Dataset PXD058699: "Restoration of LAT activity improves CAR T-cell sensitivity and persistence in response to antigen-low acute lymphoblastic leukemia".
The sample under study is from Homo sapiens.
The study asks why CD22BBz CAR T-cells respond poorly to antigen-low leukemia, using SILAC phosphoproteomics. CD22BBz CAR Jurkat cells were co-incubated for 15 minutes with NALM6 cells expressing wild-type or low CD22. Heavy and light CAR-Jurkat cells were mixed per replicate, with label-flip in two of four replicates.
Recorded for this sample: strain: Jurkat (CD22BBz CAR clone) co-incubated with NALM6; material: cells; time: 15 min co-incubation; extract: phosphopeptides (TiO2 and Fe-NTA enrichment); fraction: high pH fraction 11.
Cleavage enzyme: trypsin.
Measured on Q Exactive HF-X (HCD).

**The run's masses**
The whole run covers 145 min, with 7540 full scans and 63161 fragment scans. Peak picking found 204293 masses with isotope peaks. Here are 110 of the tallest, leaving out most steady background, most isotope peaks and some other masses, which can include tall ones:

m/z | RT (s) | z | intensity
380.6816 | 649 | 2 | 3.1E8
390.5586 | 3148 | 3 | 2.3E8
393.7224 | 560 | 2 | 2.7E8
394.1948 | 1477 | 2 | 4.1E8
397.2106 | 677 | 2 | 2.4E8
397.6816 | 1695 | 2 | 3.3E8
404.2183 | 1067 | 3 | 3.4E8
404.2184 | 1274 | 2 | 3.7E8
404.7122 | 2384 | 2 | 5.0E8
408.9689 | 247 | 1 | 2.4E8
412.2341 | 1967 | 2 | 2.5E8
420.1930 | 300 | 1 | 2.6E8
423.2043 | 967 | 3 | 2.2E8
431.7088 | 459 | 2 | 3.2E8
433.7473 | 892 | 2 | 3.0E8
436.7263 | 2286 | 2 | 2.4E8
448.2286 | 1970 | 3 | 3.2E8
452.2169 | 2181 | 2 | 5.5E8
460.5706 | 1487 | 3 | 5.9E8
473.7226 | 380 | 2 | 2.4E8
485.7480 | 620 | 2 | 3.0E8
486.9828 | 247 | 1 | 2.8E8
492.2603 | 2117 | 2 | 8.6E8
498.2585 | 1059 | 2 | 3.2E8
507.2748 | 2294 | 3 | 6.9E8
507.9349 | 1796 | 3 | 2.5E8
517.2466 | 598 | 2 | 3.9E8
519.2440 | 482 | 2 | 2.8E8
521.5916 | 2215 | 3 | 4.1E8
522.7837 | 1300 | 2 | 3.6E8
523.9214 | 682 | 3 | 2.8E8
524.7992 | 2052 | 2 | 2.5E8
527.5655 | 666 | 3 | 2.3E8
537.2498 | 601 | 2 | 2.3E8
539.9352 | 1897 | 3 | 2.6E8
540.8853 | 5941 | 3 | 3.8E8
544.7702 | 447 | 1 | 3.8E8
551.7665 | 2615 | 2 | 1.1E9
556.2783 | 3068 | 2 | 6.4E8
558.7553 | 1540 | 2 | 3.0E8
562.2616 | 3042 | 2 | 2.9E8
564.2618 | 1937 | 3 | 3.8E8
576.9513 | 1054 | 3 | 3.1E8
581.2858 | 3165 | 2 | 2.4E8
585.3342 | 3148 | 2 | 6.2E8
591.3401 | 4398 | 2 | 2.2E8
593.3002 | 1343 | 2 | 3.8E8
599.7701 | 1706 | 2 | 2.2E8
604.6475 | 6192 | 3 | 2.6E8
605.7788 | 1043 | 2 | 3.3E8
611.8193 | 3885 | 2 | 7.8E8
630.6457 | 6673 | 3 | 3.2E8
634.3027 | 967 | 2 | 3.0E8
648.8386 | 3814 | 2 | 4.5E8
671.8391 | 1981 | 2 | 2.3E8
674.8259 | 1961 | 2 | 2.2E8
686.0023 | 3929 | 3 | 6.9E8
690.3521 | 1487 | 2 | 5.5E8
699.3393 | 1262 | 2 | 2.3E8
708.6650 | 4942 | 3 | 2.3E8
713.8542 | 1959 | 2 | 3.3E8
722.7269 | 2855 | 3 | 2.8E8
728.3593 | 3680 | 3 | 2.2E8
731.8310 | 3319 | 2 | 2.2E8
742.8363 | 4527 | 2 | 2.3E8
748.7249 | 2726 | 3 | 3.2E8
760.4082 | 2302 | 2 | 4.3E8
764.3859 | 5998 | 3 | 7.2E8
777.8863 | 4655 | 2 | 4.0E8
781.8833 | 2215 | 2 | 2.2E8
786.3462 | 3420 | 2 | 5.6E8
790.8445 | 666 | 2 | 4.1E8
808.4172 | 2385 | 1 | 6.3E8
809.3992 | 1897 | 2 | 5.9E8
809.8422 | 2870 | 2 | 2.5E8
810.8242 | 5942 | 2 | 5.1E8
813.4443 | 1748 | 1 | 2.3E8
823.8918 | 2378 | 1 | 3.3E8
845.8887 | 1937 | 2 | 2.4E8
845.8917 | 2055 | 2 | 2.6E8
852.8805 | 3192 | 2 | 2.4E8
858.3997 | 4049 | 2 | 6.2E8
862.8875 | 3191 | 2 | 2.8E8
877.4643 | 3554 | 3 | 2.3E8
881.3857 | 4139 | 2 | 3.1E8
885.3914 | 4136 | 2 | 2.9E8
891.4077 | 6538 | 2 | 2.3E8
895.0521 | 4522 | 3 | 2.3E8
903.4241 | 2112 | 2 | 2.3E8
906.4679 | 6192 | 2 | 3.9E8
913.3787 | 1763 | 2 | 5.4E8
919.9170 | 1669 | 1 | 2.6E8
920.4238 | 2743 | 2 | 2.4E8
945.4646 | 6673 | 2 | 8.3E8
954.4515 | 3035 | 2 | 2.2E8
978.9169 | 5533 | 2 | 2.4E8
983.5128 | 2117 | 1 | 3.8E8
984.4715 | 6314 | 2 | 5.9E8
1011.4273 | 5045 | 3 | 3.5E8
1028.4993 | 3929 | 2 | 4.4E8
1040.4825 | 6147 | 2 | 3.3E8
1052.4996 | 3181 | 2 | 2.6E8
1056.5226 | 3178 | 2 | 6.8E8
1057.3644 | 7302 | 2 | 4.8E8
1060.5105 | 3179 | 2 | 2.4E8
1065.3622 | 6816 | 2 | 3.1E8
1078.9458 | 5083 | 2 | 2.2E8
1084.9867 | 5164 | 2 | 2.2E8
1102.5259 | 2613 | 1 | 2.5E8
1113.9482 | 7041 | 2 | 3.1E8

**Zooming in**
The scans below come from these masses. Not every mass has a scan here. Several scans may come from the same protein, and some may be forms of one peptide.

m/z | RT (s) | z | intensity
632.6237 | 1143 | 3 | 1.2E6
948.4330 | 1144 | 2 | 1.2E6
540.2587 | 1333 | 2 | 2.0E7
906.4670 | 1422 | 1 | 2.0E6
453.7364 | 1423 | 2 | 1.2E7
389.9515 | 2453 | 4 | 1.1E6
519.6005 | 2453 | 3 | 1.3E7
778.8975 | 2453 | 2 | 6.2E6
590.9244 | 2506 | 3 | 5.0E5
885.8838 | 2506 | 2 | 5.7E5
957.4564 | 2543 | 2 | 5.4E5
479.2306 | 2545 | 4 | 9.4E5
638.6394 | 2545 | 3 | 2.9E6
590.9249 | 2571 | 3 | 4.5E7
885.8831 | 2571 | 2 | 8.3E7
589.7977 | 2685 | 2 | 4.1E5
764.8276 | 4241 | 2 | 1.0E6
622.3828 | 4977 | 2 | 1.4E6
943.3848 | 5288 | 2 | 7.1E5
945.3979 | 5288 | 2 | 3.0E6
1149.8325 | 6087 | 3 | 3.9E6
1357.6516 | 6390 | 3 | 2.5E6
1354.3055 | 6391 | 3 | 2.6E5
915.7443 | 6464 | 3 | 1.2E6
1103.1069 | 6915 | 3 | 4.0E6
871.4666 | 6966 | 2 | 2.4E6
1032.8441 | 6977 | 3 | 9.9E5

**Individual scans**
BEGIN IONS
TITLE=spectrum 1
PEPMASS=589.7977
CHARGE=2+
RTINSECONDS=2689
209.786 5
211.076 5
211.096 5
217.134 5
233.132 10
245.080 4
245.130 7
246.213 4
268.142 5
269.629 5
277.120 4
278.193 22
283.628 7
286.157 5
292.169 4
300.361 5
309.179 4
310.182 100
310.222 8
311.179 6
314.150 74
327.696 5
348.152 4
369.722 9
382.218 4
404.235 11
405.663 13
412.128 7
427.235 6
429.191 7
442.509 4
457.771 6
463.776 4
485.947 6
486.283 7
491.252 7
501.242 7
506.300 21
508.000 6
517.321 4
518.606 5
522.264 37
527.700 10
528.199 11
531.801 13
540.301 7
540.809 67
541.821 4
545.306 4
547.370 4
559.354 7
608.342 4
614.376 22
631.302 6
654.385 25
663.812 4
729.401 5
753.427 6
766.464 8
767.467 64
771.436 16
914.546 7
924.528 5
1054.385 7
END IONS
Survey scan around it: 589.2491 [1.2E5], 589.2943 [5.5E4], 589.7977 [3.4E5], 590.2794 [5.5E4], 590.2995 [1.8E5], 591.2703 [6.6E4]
Marked peaks: 310.182 y2 +ER[Label:13C(6)] | 522.264 y4 +PD | 654.385 y5 +K[Label:2H(4)] | 327.696 y5++ | 767.467 y6 +L | 914.546 y7 +F | 457.771 y7++ | 506.300 y8++ +P | 412.128 b3 +S[Phospho]PF | 292.169 y2-H2O | 314.150 b3-H3PO4 | 427.235 b4-H3PO4 | 559.354 b5-H3PO4 | 771.436 b7-H3PO4 | 540.809 precursor-H3PO4++ | 217.134 int(PF-CO) | 245.080 int(DE) | 245.130 int(PF) | 246.213 int(LK[Label:2H(4)])
Best hit: S[Phospho]PFLK[Label:2H(4)]PDER[Label:13C(6)] (99%)
From: Splicing factor, arginine/serine-rich 19 (SCAF1, Q9H7N4)

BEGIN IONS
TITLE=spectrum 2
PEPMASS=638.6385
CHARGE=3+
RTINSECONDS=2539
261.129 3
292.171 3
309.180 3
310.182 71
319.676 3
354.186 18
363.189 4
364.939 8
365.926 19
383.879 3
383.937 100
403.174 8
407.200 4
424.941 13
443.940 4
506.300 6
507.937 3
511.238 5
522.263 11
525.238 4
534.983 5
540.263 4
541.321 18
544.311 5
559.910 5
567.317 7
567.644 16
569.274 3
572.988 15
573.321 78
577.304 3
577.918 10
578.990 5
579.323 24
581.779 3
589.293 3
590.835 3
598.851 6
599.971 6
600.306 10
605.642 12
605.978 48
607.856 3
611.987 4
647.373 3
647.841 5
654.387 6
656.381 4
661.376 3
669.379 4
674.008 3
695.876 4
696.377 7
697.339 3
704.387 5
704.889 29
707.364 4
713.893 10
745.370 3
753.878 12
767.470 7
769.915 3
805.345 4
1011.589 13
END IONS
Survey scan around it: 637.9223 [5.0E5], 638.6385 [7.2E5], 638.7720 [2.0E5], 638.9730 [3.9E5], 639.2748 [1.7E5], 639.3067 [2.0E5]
Against scan 1, the neutral mass is about 735.31 Da heavier. The peaks in common include that scan's y2, y4, y5, y6 and y8++.
Marked peaks: 310.182 y2 +ER[Label:13C(6)] | 522.263 y4 +PD | 654.387 y5 +K[Label:2H(4)] | 767.470 y6 +L | 1011.589 y8 +PF | 506.300 y8++ | 407.200 b3 +DR[Label:13C(6)]E | 292.171 y2-H2O | 261.129 b2-NH3 | 319.676 b5-H3PO4++ | 805.345 b6-H3PO4 | 403.174 b6-H3PO4++ | 525.238 b8-H3PO4++ | 581.779 b9-H3PO4++ | 647.841 b10-H3PO4++ | 753.878 b12-H3PO4++ | 605.978 precursor-H3PO4+++
Best hit: DR[Label:13C(6)]ES[Phospho]R[Label:13C(6)]S[Phospho]PFLK[Label:2H(4)]PDER[Label:13C(6)] (99%)
From: Splicing factor, arginine/serine-rich 19 (SCAF1, Q9H7N4)

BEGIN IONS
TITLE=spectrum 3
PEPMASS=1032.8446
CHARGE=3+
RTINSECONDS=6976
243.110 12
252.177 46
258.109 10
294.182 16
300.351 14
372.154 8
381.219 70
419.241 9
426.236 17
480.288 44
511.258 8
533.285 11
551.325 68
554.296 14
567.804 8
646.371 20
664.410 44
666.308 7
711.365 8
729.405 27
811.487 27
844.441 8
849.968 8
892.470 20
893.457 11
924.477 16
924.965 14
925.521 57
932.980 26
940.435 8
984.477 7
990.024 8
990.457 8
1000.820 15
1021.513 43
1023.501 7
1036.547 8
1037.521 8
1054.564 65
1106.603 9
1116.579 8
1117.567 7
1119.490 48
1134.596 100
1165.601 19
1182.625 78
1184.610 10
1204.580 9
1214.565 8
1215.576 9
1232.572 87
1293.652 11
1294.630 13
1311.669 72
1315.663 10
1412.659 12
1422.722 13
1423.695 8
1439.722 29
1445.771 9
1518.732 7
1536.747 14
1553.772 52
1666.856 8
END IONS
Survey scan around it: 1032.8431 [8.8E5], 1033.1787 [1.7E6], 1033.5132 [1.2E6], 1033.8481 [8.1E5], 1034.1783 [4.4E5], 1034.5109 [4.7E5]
Marked peaks: 252.177 y2 +AR[Label:13C(6)] | 381.219 y3 +E | 480.288 y4 +V | 551.325 y5 +A | 664.410 y6 +L | 925.521 y8 +NF | 1054.564 y9 +E | 1182.625 y10 +Q | 1311.669 y11 +E | 1439.722 y12 +Q | 1553.772 y13 +N | 1666.856 y14 +L | 932.980 y16++ +PT | 419.241 b4 | 533.285 b5 +N | 646.371 b6 +L | 1119.490 b9 +T[Phospho]YE | 1232.572 b10 +L | 1036.547 y9-H2O | 1165.601 y10-NH3 | 1293.652 y11-H2O | 1294.630 y11-NH3 | 711.365 y12-H2O++ | 1536.747 y13-NH3 | 729.405 b7-H3PO4 | 892.470 b8-H3PO4 | 1021.513 b9-H3PO4 | 511.258 b9-H3PO4++ | 1134.596 b10-H3PO4 | 1214.565 b10-H2O | 567.804 b10-H3PO4++ | 1412.659 b12-H2O | 1445.771 b13-H3PO4 | 844.441 b15-H3PO4++ | 1204.580 a10 | 243.110 int(NQ) | 258.109 int(QE) | 372.154 int(NQE) | 426.236 int(PTLN) | 554.296 int(PTLNQ) | 1215.576 b10-H2O 13C
Best hit: APLHNLT[Phospho]YELPTLNQEQENFLAVEAR[Label:13C(6)] (99%)
From: Mis18-binding protein 1 (MIS18BP1, Q6P0N0)

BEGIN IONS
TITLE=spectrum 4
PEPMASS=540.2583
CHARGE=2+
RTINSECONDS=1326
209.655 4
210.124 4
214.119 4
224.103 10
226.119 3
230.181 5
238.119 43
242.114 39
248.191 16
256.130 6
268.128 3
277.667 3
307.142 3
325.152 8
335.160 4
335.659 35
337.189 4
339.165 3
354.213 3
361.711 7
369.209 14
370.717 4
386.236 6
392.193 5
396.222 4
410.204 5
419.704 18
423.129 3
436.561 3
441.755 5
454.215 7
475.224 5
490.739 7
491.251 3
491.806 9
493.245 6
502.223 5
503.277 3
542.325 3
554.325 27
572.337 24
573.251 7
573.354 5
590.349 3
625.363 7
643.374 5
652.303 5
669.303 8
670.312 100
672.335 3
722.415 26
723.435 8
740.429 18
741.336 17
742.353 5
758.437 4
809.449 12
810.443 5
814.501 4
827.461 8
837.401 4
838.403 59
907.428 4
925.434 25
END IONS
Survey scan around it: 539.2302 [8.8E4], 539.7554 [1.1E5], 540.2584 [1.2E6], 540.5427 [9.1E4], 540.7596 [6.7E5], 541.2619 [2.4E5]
Marked peaks: 248.191 y2 +PK[Label:2H(4)] | 502.223 y4 +SS[Phospho] | 670.312 y6 +PA | 335.659 y6++ | 838.403 y8 +PA | 419.704 y8++ | 925.434 y9 +S | 242.114 b3 +GPS | 339.165 b4 +P | 410.204 b5 +A | 230.181 y2-H2O | 572.337 y6-H3PO4 | 652.303 y6-H2O | 643.374 y7-H3PO4 | 740.429 y8-H3PO4 | 370.717 y8-H3PO4++ | 827.461 y9-H3PO4 | 907.428 y9-H2O | 454.215 y9-H2O++ | 224.103 b3-H2O | 392.193 b5-H2O | 214.119 a3 | 238.119 int(SPA-H2O) | 256.130 int(SPA) | 337.189 int(PAPA) | 423.129 int(PASS[Phospho])
Best hit: GPSPAPASS[Phospho]PK[Label:2H(4)] (80%) or GPSPAPAS[Phospho]SPK[Label:2H(4)] (15%)
From: Splicing factor, arginine/serine-rich 19 (SCAF1, Q9H7N4)

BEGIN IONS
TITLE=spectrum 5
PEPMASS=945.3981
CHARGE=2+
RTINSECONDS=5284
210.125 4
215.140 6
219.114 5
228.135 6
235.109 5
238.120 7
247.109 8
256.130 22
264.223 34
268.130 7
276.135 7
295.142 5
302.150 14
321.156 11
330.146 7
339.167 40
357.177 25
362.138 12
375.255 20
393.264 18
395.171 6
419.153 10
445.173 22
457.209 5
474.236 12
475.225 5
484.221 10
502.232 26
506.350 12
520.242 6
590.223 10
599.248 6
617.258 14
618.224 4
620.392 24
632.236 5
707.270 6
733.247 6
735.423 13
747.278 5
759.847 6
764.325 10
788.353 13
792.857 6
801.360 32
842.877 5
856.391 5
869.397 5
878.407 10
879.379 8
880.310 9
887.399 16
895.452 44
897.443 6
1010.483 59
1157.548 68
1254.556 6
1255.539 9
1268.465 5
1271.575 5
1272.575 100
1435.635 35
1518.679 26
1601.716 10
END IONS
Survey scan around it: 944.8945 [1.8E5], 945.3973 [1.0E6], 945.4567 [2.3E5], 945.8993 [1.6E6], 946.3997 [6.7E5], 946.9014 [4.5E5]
Marked peaks: 264.223 y2 +LK[Label:2H(4)] | 393.264 y3 +E | 506.350 y4 +L | 620.392 y5 +N | 735.423 y6 +D | 895.452 y7 +C[Carbamidomethyl] | 1010.483 y8 +D | 1157.548 y9 +F | 1272.575 y10 +D | 1435.635 y11 +Y | 618.224 b5 | 733.247 b6 +D | 880.310 b7 +F | 375.255 y3-H2O | 1254.556 y10-H2O | 1255.539 y10-NH3 | 1518.679 y12-H3PO4 | 759.847 y12-H3PO4++ | 256.130 b3-H2O | 357.177 b4-H3PO4 | 520.242 b5-H3PO4 | 590.223 a5 | 228.135 int(NL)
Best hit: ATTT[Phospho]YDFDC[Carbamidomethyl]DNLELK[Label:2H(4)] (60%) or AT[Phospho]TTYDFDC[Carbamidomethyl]DNLELK[Label:2H(4)] (25%) or ATT[Phospho]TYDFDC[Carbamidomethyl]DNLELK[Label:2H(4)] (10%)
From: Mis18-binding protein 1 (MIS18BP1, Q6P0N0)

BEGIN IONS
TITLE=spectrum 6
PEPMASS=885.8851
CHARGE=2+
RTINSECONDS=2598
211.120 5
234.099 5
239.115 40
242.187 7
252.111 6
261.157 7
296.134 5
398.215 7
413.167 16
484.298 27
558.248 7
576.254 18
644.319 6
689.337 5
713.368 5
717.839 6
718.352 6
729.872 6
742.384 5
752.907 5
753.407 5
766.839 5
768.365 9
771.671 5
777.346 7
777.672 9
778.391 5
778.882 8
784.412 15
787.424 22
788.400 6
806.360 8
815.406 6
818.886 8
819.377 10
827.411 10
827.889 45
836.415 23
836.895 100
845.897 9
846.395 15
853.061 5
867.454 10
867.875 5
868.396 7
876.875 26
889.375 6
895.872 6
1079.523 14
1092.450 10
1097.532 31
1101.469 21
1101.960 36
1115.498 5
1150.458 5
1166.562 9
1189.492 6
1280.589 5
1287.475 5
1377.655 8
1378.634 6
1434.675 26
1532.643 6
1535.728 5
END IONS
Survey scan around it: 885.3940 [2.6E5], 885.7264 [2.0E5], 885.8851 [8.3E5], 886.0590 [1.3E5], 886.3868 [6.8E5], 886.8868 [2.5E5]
Marked peaks: 484.298 y4 | 713.368 y6 +ND | 784.412 y7 +A | 1097.532 y10 +PDT | 1532.643 y14 | 766.839 y14++ | 239.115 b2 +HT | 296.134 b3 +G | 1287.475 b12 | 867.454 y8-H2O | 1079.523 y10-H2O | 1166.562 y11-H3PO4 | 1280.589 y12-H3PO4 | 1377.655 y13-H3PO4 | 689.337 y13-H3PO4++ | 1434.675 y14-H3PO4 | 717.839 y14-H3PO4++ | 1535.728 y15-H3PO4 | 768.365 y15-H3PO4++ | 576.254 b6-H3PO4 | 889.375 b9-H3PO4 | 1189.492 b12-H3PO4 | 211.120 a2 | 836.895 precursor-H3PO4++ | 876.875 precursor-H2O++
Best hit: HTGPNS[Phospho]PDTANDGFVR[Label:13C(6)] (95%)
From: Heterogeneous nuclear ribonucleoprotein H (HNRNPH1, P31943) (or a close relative)

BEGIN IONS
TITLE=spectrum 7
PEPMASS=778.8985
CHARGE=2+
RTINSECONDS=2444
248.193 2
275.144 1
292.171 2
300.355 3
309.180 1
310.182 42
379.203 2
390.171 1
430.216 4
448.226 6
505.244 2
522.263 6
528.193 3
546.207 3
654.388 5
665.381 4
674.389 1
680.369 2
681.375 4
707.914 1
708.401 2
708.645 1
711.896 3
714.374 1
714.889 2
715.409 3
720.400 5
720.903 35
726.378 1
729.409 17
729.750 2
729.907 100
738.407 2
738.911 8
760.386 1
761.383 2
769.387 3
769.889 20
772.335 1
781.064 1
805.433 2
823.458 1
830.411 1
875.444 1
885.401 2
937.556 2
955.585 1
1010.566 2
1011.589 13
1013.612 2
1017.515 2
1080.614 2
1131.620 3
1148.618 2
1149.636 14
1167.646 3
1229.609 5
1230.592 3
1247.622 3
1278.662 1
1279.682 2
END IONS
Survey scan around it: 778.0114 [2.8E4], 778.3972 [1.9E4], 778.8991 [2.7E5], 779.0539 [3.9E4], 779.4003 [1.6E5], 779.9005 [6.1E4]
Relative to scan 2, this peptide measures about 357.11 Da lighter. The peaks in common include that scan's y2, y4, y5 and y8.
Marked peaks: 310.182 y2 +ER[Label:13C(6)] | 522.263 y4 +PD | 654.388 y5 +K[Label:2H(4)] | 1011.589 y8 +PFL | 714.374 y11++ +SR[Label:13C(6)]S[Phospho] | 379.203 b3 +ESR[Label:13C(6)] | 546.207 b4 +S[Phospho] | 1247.622 b10 | 292.171 y2-H2O | 1080.614 y9-H3PO4 | 665.381 y11-H3PO4++ | 448.226 b4-H3PO4 | 528.193 b4-H2O | 805.433 b7-H3PO4 | 885.401 b7-H2O | 937.556 b8-H3PO4 | 1017.515 b8-H2O | 1149.636 b10-H3PO4 | 1229.609 b10-H2O | 1230.592 b10-NH3 | 1278.662 b11-H3PO4 | 729.907 precursor-H3PO4++ | 769.889 precursor-H2O++
Best hit: ESR[Label:13C(6)]S[Phospho]PFLK[Label:2H(4)]PDER[Label:13C(6)] (98%)
From: Splicing factor, arginine/serine-rich 19 (SCAF1, Q9H7N4)

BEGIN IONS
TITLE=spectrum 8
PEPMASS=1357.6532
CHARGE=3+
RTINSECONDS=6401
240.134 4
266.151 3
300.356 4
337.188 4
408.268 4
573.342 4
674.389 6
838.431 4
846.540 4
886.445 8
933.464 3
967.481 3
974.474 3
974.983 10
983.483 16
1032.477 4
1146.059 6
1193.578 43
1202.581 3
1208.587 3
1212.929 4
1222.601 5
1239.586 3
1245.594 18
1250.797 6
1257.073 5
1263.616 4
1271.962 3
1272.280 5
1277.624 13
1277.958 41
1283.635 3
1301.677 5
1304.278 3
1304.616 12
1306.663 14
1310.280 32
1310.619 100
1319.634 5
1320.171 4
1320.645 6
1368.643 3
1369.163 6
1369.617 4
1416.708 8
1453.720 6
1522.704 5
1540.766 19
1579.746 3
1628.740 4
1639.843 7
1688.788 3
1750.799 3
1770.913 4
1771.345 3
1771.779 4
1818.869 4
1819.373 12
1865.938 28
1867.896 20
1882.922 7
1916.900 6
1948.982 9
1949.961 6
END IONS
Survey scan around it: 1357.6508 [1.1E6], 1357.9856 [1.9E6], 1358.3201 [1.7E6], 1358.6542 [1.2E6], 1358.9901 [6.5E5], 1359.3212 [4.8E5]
Marked peaks: 408.268 y4 | 838.431 y8 | 967.481 y9 +E | 1193.578 y11 +PE | 1306.663 y12 +L | 1453.720 y13 +F | 1540.766 y14 +S | 1639.843 y15 +V | 1865.938 y17 +PE | 933.464 y17++ | 1257.073 y22++ | 1819.373 y33++ | 1867.896 y34++ +P | 240.134 b3 +AAP | 337.188 b4 +P | 1948.982 y18-H3PO4 | 974.983 y18-H3PO4++ | 1818.869 b35-H3PO4++ | 266.151 int(APP) | 573.342 int(PPPPAL)
Best hit: AAPPPPALTPDSQTVDSSC[Carbamidomethyl]K[Label:2H(4)]T[Phospho]PEVSFLPEEATEEAGVR[Label:13C(6)] (55%) or AAPPPPALTPDSQTVDSS[Phospho]C[Carbamidomethyl]K[Label:2H(4)]TPEVSFLPEEATEEAGVR[Label:13C(6)] (10%) or AAPPPPALTPDSQTVDS[Phospho]SC[Carbamidomethyl]K[Label:2H(4)]TPEVSFLPEEATEEAGVR[Label:13C(6)] (10%) or AAPPPPALT[Phospho]PDSQTVDSSC[Carbamidomethyl]K[Label:2H(4)]TPEVSFLPEEATEEAGVR[Label:13C(6)] (10%)
From: Splicing factor, arginine/serine-rich 19 (SCAF1, Q9H7N4)

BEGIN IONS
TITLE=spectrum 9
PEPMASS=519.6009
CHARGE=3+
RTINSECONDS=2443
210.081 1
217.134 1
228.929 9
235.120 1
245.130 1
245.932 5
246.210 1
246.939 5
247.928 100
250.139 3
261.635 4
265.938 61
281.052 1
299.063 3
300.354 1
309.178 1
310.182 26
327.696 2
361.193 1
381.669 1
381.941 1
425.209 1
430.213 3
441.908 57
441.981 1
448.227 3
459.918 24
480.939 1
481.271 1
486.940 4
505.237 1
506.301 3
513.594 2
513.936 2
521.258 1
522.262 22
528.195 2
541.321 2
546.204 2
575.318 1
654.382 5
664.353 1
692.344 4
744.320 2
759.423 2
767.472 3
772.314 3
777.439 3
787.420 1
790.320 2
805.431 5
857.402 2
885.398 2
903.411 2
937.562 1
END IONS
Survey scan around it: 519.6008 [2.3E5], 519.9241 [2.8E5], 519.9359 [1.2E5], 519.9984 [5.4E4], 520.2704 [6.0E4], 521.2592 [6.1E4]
Same neutral mass as scan 7, in a different charge state and at about the same time. Recurring here: that scan's b4, y2, y4 and y5.
Marked peaks: 310.182 y2 +ER[Label:13C(6)] | 425.209 y3 +D | 522.262 y4 +P | 261.635 y4++ | 654.382 y5 +K[Label:2H(4)] | 327.696 y5++ | 767.472 y6 +L | 506.301 y8++ +PF | 546.204 b4 | 790.320 b6 +PF | 903.411 b7 +L | 505.237 y4-NH3 | 361.193 b3-H2O | 448.227 b4-H3PO4 | 528.195 b4-H2O | 692.344 b6-H3PO4 | 772.314 b6-H2O | 805.431 b7-H3PO4 | 885.398 b7-H2O | 937.562 b8-H3PO4 | 575.318 b10-H3PO4++ | 486.940 precursor-H3PO4+++ | 513.594 precursor-H2O+++
Best hit: ESR[Label:13C(6)]S[Phospho]PFLK[Label:2H(4)]PDER[Label:13C(6)] (65%) or ES[Phospho]R[Label:13C(6)]SPFLK[Label:2H(4)]PDER[Label:13C(6)] (35%)
From: Splicing factor, arginine/serine-rich 19 (SCAF1, Q9H7N4)

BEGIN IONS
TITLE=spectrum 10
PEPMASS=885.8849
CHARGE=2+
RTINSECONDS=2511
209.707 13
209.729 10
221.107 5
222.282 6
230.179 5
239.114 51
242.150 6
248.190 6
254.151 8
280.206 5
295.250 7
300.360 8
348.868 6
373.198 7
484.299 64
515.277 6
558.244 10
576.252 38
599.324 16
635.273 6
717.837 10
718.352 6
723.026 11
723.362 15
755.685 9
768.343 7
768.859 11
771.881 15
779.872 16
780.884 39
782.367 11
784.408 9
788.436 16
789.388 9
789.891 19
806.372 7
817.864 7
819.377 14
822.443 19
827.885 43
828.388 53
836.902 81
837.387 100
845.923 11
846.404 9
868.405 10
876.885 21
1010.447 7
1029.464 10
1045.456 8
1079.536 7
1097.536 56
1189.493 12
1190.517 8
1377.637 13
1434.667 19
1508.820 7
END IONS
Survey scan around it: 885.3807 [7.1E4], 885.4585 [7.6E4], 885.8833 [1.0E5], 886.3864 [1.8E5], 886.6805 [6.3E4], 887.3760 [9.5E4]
Same precursor as scan 6. The peaks in common include scan 6's b2, y4, y7 and y10.
Marked peaks: 280.206 y2 +VR[Label:13C(6)] | 484.299 y4 +GF | 599.324 y5 +D | 784.408 y7 +AN | 1097.536 y10 +PDT | 239.114 b2 +HT | 1079.536 y10-H2O | 1377.637 y13-H3PO4 | 1434.667 y14-H3PO4 | 717.837 y14-H3PO4++ | 221.107 b2-H2O | 576.252 b6-H3PO4 | 1189.493 b12-H3PO4 | 836.902 precursor-H3PO4++ | 876.885 precursor-H2O++
Best hit: HTGPNS[Phospho]PDTANDGFVR[Label:13C(6)] (90%)
From: Heterogeneous nuclear ribonucleoprotein H (HNRNPH1, P31943) (or a close relative)

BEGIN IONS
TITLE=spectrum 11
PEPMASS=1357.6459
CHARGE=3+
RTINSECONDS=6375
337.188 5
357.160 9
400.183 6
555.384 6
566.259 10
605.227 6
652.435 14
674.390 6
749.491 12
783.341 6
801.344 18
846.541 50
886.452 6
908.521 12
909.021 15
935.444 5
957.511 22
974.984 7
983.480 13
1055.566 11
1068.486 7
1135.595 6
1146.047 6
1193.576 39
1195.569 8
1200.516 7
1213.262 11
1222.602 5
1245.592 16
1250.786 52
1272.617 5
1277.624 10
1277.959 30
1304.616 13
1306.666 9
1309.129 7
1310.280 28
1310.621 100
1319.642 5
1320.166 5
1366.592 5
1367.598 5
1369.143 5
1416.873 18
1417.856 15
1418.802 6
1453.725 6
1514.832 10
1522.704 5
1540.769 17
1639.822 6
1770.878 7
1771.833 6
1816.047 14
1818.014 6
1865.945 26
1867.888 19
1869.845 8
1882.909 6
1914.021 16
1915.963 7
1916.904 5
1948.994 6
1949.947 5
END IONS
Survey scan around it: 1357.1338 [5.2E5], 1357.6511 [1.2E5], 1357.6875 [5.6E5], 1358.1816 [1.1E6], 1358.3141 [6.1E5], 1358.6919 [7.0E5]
Marked peaks: 1193.576 y11 | 1306.666 y12 +L | 1453.725 y13 +F | 1540.769 y14 +S | 1639.822 y15 +V | 1865.945 y17 +PE | 337.188 b4 | 1867.888 b35++ | 1948.994 y18-H2O | 1949.947 y18-NH3 | 974.984 y18-H2O++ | 1915.963 y36-H3PO4++
Best hit: AAPPPPALT[Phospho]PDSQTVDSSC[Carbamidomethyl]K[Label:2H(4)]TPEVSFLPEEATEEAGVR[Label:13C(6)] (25%) or AAPPPPALTPDSQTVDSSC[Carbamidomethyl]K[Label:2H(4)]T[Phospho]PEVSFLPEEATEEAGVR[Label:13C(6)] (20%)
From: Splicing factor, arginine/serine-rich 19 (SCAF1, Q9H7N4), if the peptide is right

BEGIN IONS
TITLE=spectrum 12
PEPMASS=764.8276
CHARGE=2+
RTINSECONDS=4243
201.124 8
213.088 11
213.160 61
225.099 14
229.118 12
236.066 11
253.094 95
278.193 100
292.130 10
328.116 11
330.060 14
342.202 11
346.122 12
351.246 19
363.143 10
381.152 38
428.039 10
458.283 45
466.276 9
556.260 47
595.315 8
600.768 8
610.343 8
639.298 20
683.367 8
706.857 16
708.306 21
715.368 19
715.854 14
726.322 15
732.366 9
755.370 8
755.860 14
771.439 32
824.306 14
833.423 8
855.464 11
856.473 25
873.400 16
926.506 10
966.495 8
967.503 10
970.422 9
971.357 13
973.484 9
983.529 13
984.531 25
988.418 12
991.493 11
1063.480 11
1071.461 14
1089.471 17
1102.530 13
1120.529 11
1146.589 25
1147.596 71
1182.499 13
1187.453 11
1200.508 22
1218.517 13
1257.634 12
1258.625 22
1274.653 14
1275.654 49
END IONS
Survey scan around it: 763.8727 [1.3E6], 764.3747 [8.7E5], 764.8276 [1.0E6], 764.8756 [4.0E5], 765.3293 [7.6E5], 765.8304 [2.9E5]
Marked peaks: 278.193 y2 +PR[Label:13C(6)] | 556.260 y4 +PT[Phospho] | 824.306 y6 +ST[Phospho] | 1187.453 y9 +TDF | 213.160 b2 +LV | 342.202 b3 +E | 458.283 y4-H3PO4 | 639.298 y5-H3PO4 | 873.400 y7-H3PO4 | 988.418 y8-H3PO4 | 1089.471 y9-H3PO4 | 1218.517 y10-H3PO4 | 328.116 int(ETD-H2O) | 346.122 int(ETD)
Best hit: LVETDFST[Phospho]PT[Phospho]PR[Label:13C(6)] (90%) or LVETDFS[Phospho]TPT[Phospho]PR[Label:13C(6)] (10%)
From: Mis18-binding protein 1 (MIS18BP1, Q6P0N0)

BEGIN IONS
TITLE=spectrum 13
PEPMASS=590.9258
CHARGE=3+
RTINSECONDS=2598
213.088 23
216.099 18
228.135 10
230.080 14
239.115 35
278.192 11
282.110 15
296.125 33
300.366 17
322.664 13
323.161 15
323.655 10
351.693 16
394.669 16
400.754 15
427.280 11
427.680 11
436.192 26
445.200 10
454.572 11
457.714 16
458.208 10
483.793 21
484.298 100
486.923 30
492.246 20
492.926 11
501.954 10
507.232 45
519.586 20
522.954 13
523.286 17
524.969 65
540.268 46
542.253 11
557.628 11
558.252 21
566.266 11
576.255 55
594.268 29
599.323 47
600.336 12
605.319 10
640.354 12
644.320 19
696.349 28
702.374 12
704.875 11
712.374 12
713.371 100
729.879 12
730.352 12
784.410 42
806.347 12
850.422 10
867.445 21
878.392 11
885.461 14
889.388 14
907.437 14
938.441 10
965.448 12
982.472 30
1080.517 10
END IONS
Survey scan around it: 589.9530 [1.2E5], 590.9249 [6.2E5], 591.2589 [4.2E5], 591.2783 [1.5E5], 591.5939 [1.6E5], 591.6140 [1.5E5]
Same neutral mass as scan 6, in a different charge state and at about the same time. A modification may sit on another residue here, which would move the fragments between the two sites. Shared peaks include that scan's b2, y4, y6 and y7.
Marked peaks: 427.280 y3 +FVR[Label:13C(6)] | 484.298 y4 +G | 599.323 y5 +D | 713.371 y6 +N | 784.410 y7 +A | 239.115 b2 +HT | 507.232 b5 +GPN | 594.268 b6 +S | 806.347 b8 +PD | 696.349 y6-NH3 | 867.445 y8-H3PO4 | 982.472 y9-H3PO4 | 540.268 y10-H3PO4++ | 576.255 b6-H2O | 394.669 b8-H2O++ | 889.388 b9-H3PO4 | 445.200 b9-H3PO4++ | 213.088 int(PD) | 230.080 int(ND)
Best hit: HTGPNSPDT[Phospho]ANDGFVR[Label:13C(6)] (85%) or HTGPNS[Phospho]PDTANDGFVR[Label:13C(6)] (10%)
From: Heterogeneous nuclear ribonucleoprotein H (HNRNPH1, P31943) (or a close relative)

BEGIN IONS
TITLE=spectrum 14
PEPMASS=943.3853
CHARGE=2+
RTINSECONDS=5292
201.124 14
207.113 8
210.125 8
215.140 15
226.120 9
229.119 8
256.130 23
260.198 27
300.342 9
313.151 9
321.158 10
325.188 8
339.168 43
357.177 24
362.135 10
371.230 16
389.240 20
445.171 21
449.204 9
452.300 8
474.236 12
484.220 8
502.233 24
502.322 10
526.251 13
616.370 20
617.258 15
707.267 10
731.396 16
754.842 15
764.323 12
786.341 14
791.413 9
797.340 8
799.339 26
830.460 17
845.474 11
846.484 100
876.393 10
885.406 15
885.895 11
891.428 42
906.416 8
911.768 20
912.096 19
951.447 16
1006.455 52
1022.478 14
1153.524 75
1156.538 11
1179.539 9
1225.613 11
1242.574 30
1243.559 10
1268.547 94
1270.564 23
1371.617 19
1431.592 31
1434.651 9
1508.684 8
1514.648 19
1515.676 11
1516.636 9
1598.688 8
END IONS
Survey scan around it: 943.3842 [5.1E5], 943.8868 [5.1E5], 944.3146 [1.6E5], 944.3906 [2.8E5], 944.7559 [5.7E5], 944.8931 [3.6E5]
Marked peaks: 260.198 y2 +LK | 389.240 y3 +E | 502.322 y4 +L | 616.370 y5 +N | 731.396 y6 +D | 891.428 y7 +C[Carbamidomethyl] | 1006.455 y8 +D | 1153.524 y9 +F | 1268.547 y10 +D | 371.230 y3-H2O | 1514.648 y12-H2O | 256.130 b3-H3PO4 | 357.177 b4-H3PO4
Best hit: AT[Phospho]TTYDFDC[Carbamidomethyl]DNLELK (40%) or ATTT[Phospho]YDFDC[Carbamidomethyl]DNLELK (40%) or ATT[Phospho]TYDFDC[Carbamidomethyl]DNLELK (20%)
From: Mis18-binding protein 1 (MIS18BP1, Q6P0N0)

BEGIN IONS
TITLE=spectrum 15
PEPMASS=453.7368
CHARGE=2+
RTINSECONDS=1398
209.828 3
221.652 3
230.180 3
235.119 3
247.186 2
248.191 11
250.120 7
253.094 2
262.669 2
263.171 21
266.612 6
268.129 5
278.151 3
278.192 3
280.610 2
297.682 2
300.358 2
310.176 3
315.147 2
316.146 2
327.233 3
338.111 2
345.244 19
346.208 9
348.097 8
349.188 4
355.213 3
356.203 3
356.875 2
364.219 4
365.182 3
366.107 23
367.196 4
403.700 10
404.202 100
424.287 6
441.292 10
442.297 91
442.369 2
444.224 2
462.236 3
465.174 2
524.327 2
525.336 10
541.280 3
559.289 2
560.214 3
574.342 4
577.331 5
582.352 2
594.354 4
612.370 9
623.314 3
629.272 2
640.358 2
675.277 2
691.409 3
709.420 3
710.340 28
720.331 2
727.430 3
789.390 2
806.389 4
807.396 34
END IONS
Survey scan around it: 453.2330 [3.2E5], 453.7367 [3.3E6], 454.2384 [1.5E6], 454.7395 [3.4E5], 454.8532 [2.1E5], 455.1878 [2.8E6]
Marked peaks: 248.191 y2 +PK[Label:2H(4)] | 345.244 y3 +P | 442.297 y4 +P | 221.652 y4++ | 623.314 y5 +T[Phospho] | 710.340 y6 +S | 807.396 y7 +P | 404.202 y7++ | 465.174 b4 | 230.180 y2-H2O | 327.233 y3-H2O | 424.287 y4-H2O | 525.336 y5-H3PO4 | 263.171 y5-H3PO4++ | 612.370 y6-H3PO4 | 709.420 y7-H3PO4 | 789.390 y7-H2O | 355.213 y7-H3PO4++ | 367.196 b4-H3PO4 | 348.097 int(PST[Phospho]-H2O) | 366.107 int(PST[Phospho]) | 560.214 int(PST[Phospho]PP)
Best hit: VPST[Phospho]PPPK[Label:2H(4)] (98%)
From: Splicing factor, arginine/serine-rich 19 (SCAF1, Q9H7N4)

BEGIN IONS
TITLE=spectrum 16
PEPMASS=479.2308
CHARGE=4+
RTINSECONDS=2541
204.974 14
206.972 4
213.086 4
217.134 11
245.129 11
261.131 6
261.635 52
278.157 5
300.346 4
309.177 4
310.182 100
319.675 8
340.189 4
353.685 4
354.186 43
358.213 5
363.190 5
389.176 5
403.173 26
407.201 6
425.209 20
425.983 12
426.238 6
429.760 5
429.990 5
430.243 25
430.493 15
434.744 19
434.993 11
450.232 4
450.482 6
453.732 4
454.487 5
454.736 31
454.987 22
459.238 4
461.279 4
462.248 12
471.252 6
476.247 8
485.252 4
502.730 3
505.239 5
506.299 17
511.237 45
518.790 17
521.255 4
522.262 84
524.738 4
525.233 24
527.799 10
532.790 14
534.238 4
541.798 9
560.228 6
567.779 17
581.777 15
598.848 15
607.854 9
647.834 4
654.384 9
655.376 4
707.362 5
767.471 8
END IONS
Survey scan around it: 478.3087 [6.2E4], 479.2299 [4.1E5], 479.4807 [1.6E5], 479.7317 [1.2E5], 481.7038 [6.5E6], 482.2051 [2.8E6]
The same neutral mass as scan 2, in a different charge state and at about the same time. The peaks in common include scan 2's b3, y2, y4, y5, y6 and y8++.
Marked peaks: 310.182 y2 +ER[Label:13C(6)] | 425.209 y3 +D | 522.262 y4 +P | 261.635 y4++ | 654.384 y5 +K[Label:2H(4)] | 767.471 y6 +L | 506.299 y8++ +PF | 278.157 b2 +DR[Label:13C(6)] | 407.201 b3 +E | 505.239 y4-NH3 | 261.131 b2-NH3 | 319.675 b5-H3PO4++ | 403.173 b6-H3PO4++ | 525.233 b8-H3PO4++ | 581.777 b9-H3PO4++ | 647.834 b10-H3PO4++ | 454.736 precursor-H3PO4++++ | 213.086 int(PD) | 217.134 int(PF-CO) | 245.129 int(PF) | 358.213 int(PFL) | 454.987 precursor-H3PO4++++ 13C
Best hit: DR[Label:13C(6)]ES[Phospho]R[Label:13C(6)]S[Phospho]PFLK[Label:2H(4)]PDER[Label:13C(6)] (99%)
From: Splicing factor, arginine/serine-rich 19 (SCAF1, Q9H7N4)

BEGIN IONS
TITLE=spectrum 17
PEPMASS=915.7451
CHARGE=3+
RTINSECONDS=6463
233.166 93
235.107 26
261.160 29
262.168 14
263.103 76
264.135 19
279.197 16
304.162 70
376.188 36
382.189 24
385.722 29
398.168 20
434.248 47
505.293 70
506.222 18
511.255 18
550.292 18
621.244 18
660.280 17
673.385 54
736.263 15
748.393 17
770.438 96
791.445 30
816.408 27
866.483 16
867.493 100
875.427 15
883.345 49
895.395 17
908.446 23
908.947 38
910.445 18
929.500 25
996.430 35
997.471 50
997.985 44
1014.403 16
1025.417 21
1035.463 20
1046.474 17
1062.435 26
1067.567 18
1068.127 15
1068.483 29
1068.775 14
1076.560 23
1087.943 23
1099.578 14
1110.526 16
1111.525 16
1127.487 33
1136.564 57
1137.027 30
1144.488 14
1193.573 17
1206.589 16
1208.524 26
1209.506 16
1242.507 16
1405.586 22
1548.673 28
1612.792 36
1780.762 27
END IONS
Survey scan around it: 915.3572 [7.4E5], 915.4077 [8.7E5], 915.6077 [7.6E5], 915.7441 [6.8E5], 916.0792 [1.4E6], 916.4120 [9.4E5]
Marked peaks: 279.197 y2 +QK[Label:2H(4)] | 505.293 y4 +PE | 673.385 y6 +PA | 770.438 y7 +P | 385.722 y7++ | 867.493 y8 +P | 434.248 y8++ | 1046.474 y18++ | 263.103 b2 +FD | 376.188 b3 +I | 1035.463 b8 | 1548.673 b13 | 262.168 y2-NH3 | 1099.578 y10-H3PO4 | 550.292 y10-H3PO4++ | 1612.792 y15-H3PO4 | 875.427 y16-H3PO4++ | 1780.762 b15-H3PO4 | 235.107 a2 | 382.189 int(PFH)
Best hit: FDIYDPFHPTDEAYS[Phospho]PPPAPEQK[Label:2H(4)] (99%)
From: Splicing factor, arginine/serine-rich 19 (SCAF1, Q9H7N4)

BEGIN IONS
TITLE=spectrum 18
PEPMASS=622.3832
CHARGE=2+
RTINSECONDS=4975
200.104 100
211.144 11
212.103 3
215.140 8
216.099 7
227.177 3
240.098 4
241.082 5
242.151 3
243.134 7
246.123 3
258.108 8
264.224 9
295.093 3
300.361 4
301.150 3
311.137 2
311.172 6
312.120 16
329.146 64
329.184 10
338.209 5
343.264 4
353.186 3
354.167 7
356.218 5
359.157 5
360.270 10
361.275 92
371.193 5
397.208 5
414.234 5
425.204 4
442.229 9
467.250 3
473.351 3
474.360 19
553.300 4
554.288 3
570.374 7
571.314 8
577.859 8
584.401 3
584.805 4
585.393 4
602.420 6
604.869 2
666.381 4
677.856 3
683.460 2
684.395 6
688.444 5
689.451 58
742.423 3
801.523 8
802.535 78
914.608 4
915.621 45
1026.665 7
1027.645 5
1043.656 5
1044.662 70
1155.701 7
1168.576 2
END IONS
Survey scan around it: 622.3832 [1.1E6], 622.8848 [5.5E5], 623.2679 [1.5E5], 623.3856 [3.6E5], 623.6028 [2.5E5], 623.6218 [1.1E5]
Marked peaks: 264.224 y2 +IK[Label:2H(4)] | 361.275 y3 +P | 474.360 y4 +L | 602.420 y5 +Q | 689.451 y6 +S | 802.535 y7 +L | 915.621 y8 +I | 1044.662 y9 +E | 200.104 b2 +AQ | 329.146 b3 +E | 442.229 b4 +I | 343.264 y3-H2O | 585.393 y5-NH3 | 1027.645 y9-NH3 | 1155.701 y10-NH3 | 577.859 y10-H2O++ | 311.137 b3-H2O | 312.120 b3-NH3 | 425.204 b4-NH3 | 301.150 a3 | 414.234 a4 | 211.144 int(LP) | 215.140 int(EI-CO) | 216.099 int(SQ) | 227.177 int(IL) | 240.098 int(QE-H2O) | 242.151 int(QL) | 243.134 int(EI) | 258.108 int(QE) | 311.172 int(LSQ-H2O) | 329.184 int(LSQ) | 338.209 int(EIL-H2O) | 353.186 int(QEI-H2O) | 356.218 int(EIL) | 371.193 int(QEI)
Best hit: AQEILSQLPIK[Label:2H(4)] (99%)
From: Glutaredoxin-1 (GLRX, P35754)

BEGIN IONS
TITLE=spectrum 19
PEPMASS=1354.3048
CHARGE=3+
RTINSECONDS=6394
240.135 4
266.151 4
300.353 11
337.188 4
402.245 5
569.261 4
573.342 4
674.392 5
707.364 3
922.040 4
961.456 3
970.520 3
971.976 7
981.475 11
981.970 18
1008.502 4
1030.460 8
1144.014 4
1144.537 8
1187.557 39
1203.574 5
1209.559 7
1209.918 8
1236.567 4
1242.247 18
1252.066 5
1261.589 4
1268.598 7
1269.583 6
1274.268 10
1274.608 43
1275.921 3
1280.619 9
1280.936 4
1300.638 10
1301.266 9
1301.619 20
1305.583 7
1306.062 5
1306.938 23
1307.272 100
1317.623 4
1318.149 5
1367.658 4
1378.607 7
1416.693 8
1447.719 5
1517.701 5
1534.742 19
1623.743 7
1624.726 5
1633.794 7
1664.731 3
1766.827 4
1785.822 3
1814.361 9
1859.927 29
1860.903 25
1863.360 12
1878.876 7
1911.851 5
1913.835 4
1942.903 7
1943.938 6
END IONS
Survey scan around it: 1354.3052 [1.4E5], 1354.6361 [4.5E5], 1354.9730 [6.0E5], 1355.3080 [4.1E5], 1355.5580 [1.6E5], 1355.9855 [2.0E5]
Marked peaks: 402.245 y4 | 266.151 y5++ +E | 961.456 y9 | 1187.557 y11 +PE | 1300.638 y12 +L | 1447.719 y13 +F | 1534.742 y14 +S | 1633.794 y15 +V | 1859.927 y17 +PE | 1269.583 y23++ | 1306.938 y36+++ | 240.135 b3 +AAP | 337.188 b4 +P | 1517.701 y14-NH3 | 1942.903 y18-H2O | 1943.938 y18-NH3 | 971.976 y18-H2O++ | 1203.574 y22-NH3++ | 1624.726 y30-H3PO4++ | 1664.731 y30-H2O++ | 1305.583 b13-H2O | 573.342 int(PPPPAL) | 1307.272 y36+++ 13C
Best hit: AAPPPPALT[Phospho]PDSQTVDSSC[Carbamidomethyl]KTPEVSFLPEEATEEAGVR (35%) or AAPPPPALTPDSQTVDSSC[Carbamidomethyl]KT[Phospho]PEVSFLPEEATEEAGVR (30%) or AAPPPPALTPDS[Phospho]QTVDSSC[Carbamidomethyl]KTPEVSFLPEEATEEAGVR (5%) or AAPPPPALTPDSQTVDSS[Phospho]C[Carbamidomethyl]KTPEVSFLPEEATEEAGVR (5%)
From: Splicing factor, arginine/serine-rich 19 (SCAF1, Q9H7N4), if the peptide is right

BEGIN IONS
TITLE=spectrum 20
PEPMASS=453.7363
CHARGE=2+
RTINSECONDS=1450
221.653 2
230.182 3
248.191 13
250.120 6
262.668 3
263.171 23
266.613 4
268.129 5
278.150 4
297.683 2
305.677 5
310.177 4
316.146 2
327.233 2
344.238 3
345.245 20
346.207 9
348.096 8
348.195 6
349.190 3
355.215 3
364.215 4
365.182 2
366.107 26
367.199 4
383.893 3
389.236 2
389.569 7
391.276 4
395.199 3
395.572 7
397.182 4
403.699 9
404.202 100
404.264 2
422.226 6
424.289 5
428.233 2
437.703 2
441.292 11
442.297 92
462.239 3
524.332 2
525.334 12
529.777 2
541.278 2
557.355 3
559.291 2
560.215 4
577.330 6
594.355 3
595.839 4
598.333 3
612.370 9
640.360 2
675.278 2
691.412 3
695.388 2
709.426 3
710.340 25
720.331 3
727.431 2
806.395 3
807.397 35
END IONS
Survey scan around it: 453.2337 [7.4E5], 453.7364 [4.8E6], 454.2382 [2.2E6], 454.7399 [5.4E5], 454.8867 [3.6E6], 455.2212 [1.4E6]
The same precursor as scan 15. Recurring here: scan 15's y2, y3, y4, y4++, y6, y7 and y7++.
Marked peaks: 248.191 y2 +PK[Label:2H(4)] | 345.245 y3 +P | 442.297 y4 +P | 221.653 y4++ | 710.340 y6 +ST[Phospho] | 807.397 y7 +P | 404.202 y7++ | 230.182 y2-H2O | 327.233 y3-H2O | 424.289 y4-H2O | 525.334 y5-H3PO4 | 263.171 y5-H3PO4++ | 612.370 y6-H3PO4 | 709.426 y7-H3PO4 | 355.215 y7-H3PO4++ | 395.199 y7-H2O++ | 367.199 b4-H3PO4 | 348.096 int(PST[Phospho]-H2O) | 366.107 int(PST[Phospho]) | 560.215 int(PST[Phospho]PP)
Best hit: VPST[Phospho]PPPK[Label:2H(4)] (95%)
From: Splicing factor, arginine/serine-rich 19 (SCAF1, Q9H7N4)

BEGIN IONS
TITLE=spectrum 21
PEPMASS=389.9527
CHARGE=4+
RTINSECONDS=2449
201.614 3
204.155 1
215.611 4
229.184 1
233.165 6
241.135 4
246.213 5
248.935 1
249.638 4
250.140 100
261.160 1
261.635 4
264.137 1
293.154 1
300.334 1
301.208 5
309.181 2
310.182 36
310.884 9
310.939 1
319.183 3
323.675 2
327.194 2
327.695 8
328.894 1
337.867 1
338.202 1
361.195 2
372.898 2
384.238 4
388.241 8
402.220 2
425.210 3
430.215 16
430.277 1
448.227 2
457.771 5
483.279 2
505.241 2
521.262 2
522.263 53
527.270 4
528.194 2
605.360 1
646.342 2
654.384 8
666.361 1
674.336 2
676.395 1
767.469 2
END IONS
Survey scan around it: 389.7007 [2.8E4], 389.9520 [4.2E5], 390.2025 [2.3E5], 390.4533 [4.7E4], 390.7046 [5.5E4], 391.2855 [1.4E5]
The same neutral mass as scan 7, at another charge and at about the same time. Recurring here: that scan's y2, y4 and y5.
Marked peaks: 310.182 y2 +ER[Label:13C(6)] | 425.210 y3 +D | 522.263 y4 +P | 261.635 y4++ | 654.384 y5 +K[Label:2H(4)] | 327.695 y5++ | 767.469 y6 +L | 384.238 y6++ | 457.771 y7++ +F | 337.867 y8+++ +P | 293.154 y2-NH3 | 505.241 y4-NH3 | 319.183 y5-NH3++ | 361.195 b3-H2O | 448.227 b4-H3PO4 | 528.194 b4-H2O | 233.165 int(FL-CO) | 246.213 int(LK[Label:2H(4)]) | 261.160 int(FL) | 338.202 y8+++ 13C
Best hit: ESR[Label:13C(6)]S[Phospho]PFLK[Label:2H(4)]PDER[Label:13C(6)] (60%) or ES[Phospho]R[Label:13C(6)]SPFLK[Label:2H(4)]PDER[Label:13C(6)] (40%)
From: Splicing factor, arginine/serine-rich 19 (SCAF1, Q9H7N4)

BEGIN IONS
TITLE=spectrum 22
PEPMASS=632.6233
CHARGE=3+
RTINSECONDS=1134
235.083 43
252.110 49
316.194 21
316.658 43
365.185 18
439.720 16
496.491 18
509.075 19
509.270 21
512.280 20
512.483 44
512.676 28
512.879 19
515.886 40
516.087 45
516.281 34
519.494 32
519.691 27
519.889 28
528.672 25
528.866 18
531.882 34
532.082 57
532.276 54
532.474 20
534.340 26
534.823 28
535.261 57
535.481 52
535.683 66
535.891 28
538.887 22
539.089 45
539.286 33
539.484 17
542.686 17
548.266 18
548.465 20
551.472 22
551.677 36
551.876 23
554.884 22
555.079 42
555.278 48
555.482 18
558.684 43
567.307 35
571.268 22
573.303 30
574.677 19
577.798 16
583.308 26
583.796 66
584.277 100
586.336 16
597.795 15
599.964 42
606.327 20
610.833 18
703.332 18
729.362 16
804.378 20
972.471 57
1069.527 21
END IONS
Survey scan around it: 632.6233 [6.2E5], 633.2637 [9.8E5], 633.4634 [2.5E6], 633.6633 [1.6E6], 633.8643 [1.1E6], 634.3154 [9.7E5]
Marked peaks: 703.332 y7 | 804.378 y8 +T | 972.471 y10 +PA | 1069.527 y11 +P | 535.261 y11++ | 583.796 y12++ +P | 316.658 b5-H3PO4++ | 729.362 b6-H3PO4 | 365.185 b6-H3PO4++ | 599.964 precursor-H3PO4+++
Best hit: R[Label:13C(6)]R[Label:13C(6)]S[Phospho]AS[Phospho]PPPATSSSSSSR[Label:13C(6)] (85%)
From: Splicing factor, arginine/serine-rich 19 (SCAF1, Q9H7N4)

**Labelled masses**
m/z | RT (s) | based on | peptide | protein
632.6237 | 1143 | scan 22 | R[Label:13C(6)]R[Label:13C(6)]S[Phospho]AS[Phospho]PPPATSSSSSSR[Label:13C(6)] | SCAF1
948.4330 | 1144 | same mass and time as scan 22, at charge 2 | R[Label:13C(6)]R[Label:13C(6)]S[Phospho]AS[Phospho]PPPATSSSSSSR[Label:13C(6)] | SCAF1
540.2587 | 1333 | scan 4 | GPSPAPASS[Phospho]PK[Label:2H(4)] (site uncertain) | SCAF1
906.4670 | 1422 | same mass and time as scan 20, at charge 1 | VPST[Phospho]PPPK[Label:2H(4)] | SCAF1
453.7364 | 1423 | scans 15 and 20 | VPST[Phospho]PPPK[Label:2H(4)] | SCAF1
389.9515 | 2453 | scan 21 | ESR[Label:13C(6)]S[Phospho]PFLK[Label:2H(4)]PDER[Label:13C(6)] (site uncertain) | SCAF1
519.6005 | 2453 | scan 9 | ESR[Label:13C(6)]S[Phospho]PFLK[Label:2H(4)]PDER[Label:13C(6)] (site uncertain) | SCAF1
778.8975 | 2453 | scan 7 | ESR[Label:13C(6)]S[Phospho]PFLK[Label:2H(4)]PDER[Label:13C(6)] | SCAF1
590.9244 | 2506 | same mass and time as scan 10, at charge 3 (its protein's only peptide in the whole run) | HTGPNS[Phospho]PDTANDGFVR[Label:13C(6)] | HNRNPH1 (or a close relative) (rests on one peptide)
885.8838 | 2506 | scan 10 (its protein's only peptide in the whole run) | HTGPNS[Phospho]PDTANDGFVR[Label:13C(6)] | HNRNPH1 (or a close relative) (rests on one peptide)
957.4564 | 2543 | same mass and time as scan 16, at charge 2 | DR[Label:13C(6)]ES[Phospho]R[Label:13C(6)]S[Phospho]PFLK[Label:2H(4)]PDER[Label:13C(6)] | SCAF1
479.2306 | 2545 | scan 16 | DR[Label:13C(6)]ES[Phospho]R[Label:13C(6)]S[Phospho]PFLK[Label:2H(4)]PDER[Label:13C(6)] | SCAF1
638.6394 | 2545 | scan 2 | DR[Label:13C(6)]ES[Phospho]R[Label:13C(6)]S[Phospho]PFLK[Label:2H(4)]PDER[Label:13C(6)] | SCAF1
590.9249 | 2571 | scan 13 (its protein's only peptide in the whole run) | HTGPNSPDT[Phospho]ANDGFVR[Label:13C(6)] (site uncertain) | HNRNPH1 (or a close relative) (rests on one peptide)
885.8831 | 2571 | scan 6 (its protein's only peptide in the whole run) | HTGPNS[Phospho]PDTANDGFVR[Label:13C(6)] | HNRNPH1 (or a close relative) (rests on one peptide)
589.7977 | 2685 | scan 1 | S[Phospho]PFLK[Label:2H(4)]PDER[Label:13C(6)] | SCAF1
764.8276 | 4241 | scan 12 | LVETDFST[Phospho]PT[Phospho]PR[Label:13C(6)] (site uncertain) | MIS18BP1
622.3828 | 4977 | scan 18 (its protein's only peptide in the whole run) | AQEILSQLPIK[Label:2H(4)] | GLRX (rests on one peptide)
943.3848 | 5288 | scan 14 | AT[Phospho]TTYDFDC[Carbamidomethyl]DNLELK (site uncertain) | MIS18BP1
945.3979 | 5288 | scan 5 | ATTT[Phospho]YDFDC[Carbamidomethyl]DNLELK[Label:2H(4)] (site uncertain) | MIS18BP1
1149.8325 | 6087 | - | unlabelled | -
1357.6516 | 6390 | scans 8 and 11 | AAPPPPALTPDSQTVDSSC[Carbamidomethyl]K[Label:2H(4)]T[Phospho]PEVSFLPEEATEEAGVR[Label:13C(6)] (site uncertain) | SCAF1
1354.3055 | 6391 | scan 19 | AAPPPPALT[Phospho]PDSQTVDSSC[Carbamidomethyl]KTPEVSFLPEEATEEAGVR (only a guess) | SCAF1, if the peptide is right
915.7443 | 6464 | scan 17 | FDIYDPFHPTDEAYS[Phospho]PPPAPEQK[Label:2H(4)] | SCAF1
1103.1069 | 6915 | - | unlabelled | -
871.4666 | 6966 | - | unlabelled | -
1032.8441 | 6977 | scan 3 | APLHNLT[Phospho]YELPTLNQEQENFLAVEAR[Label:13C(6)] | MIS18BP1

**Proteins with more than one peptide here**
- Scans 1, 2, 4, 7, 8, 9, 15, 16, 17, 20, 21 and 22: 8 peptides of Splicing factor, arginine/serine-rich 19 (SCAF1, Q9H7N4). These scans cover residues 225-247, 610-626, 717-727, 869-882 and 973-1018 of its 1312 residues. Scans 11 and 19 may belong here too.
- Scans 3, 5, 12 and 14: 3 peptides of Mis18-binding protein 1 (MIS18BP1, Q6P0N0). These scans cover residues 212-237, 520-534 and 1080-1091 of its 1132 residues.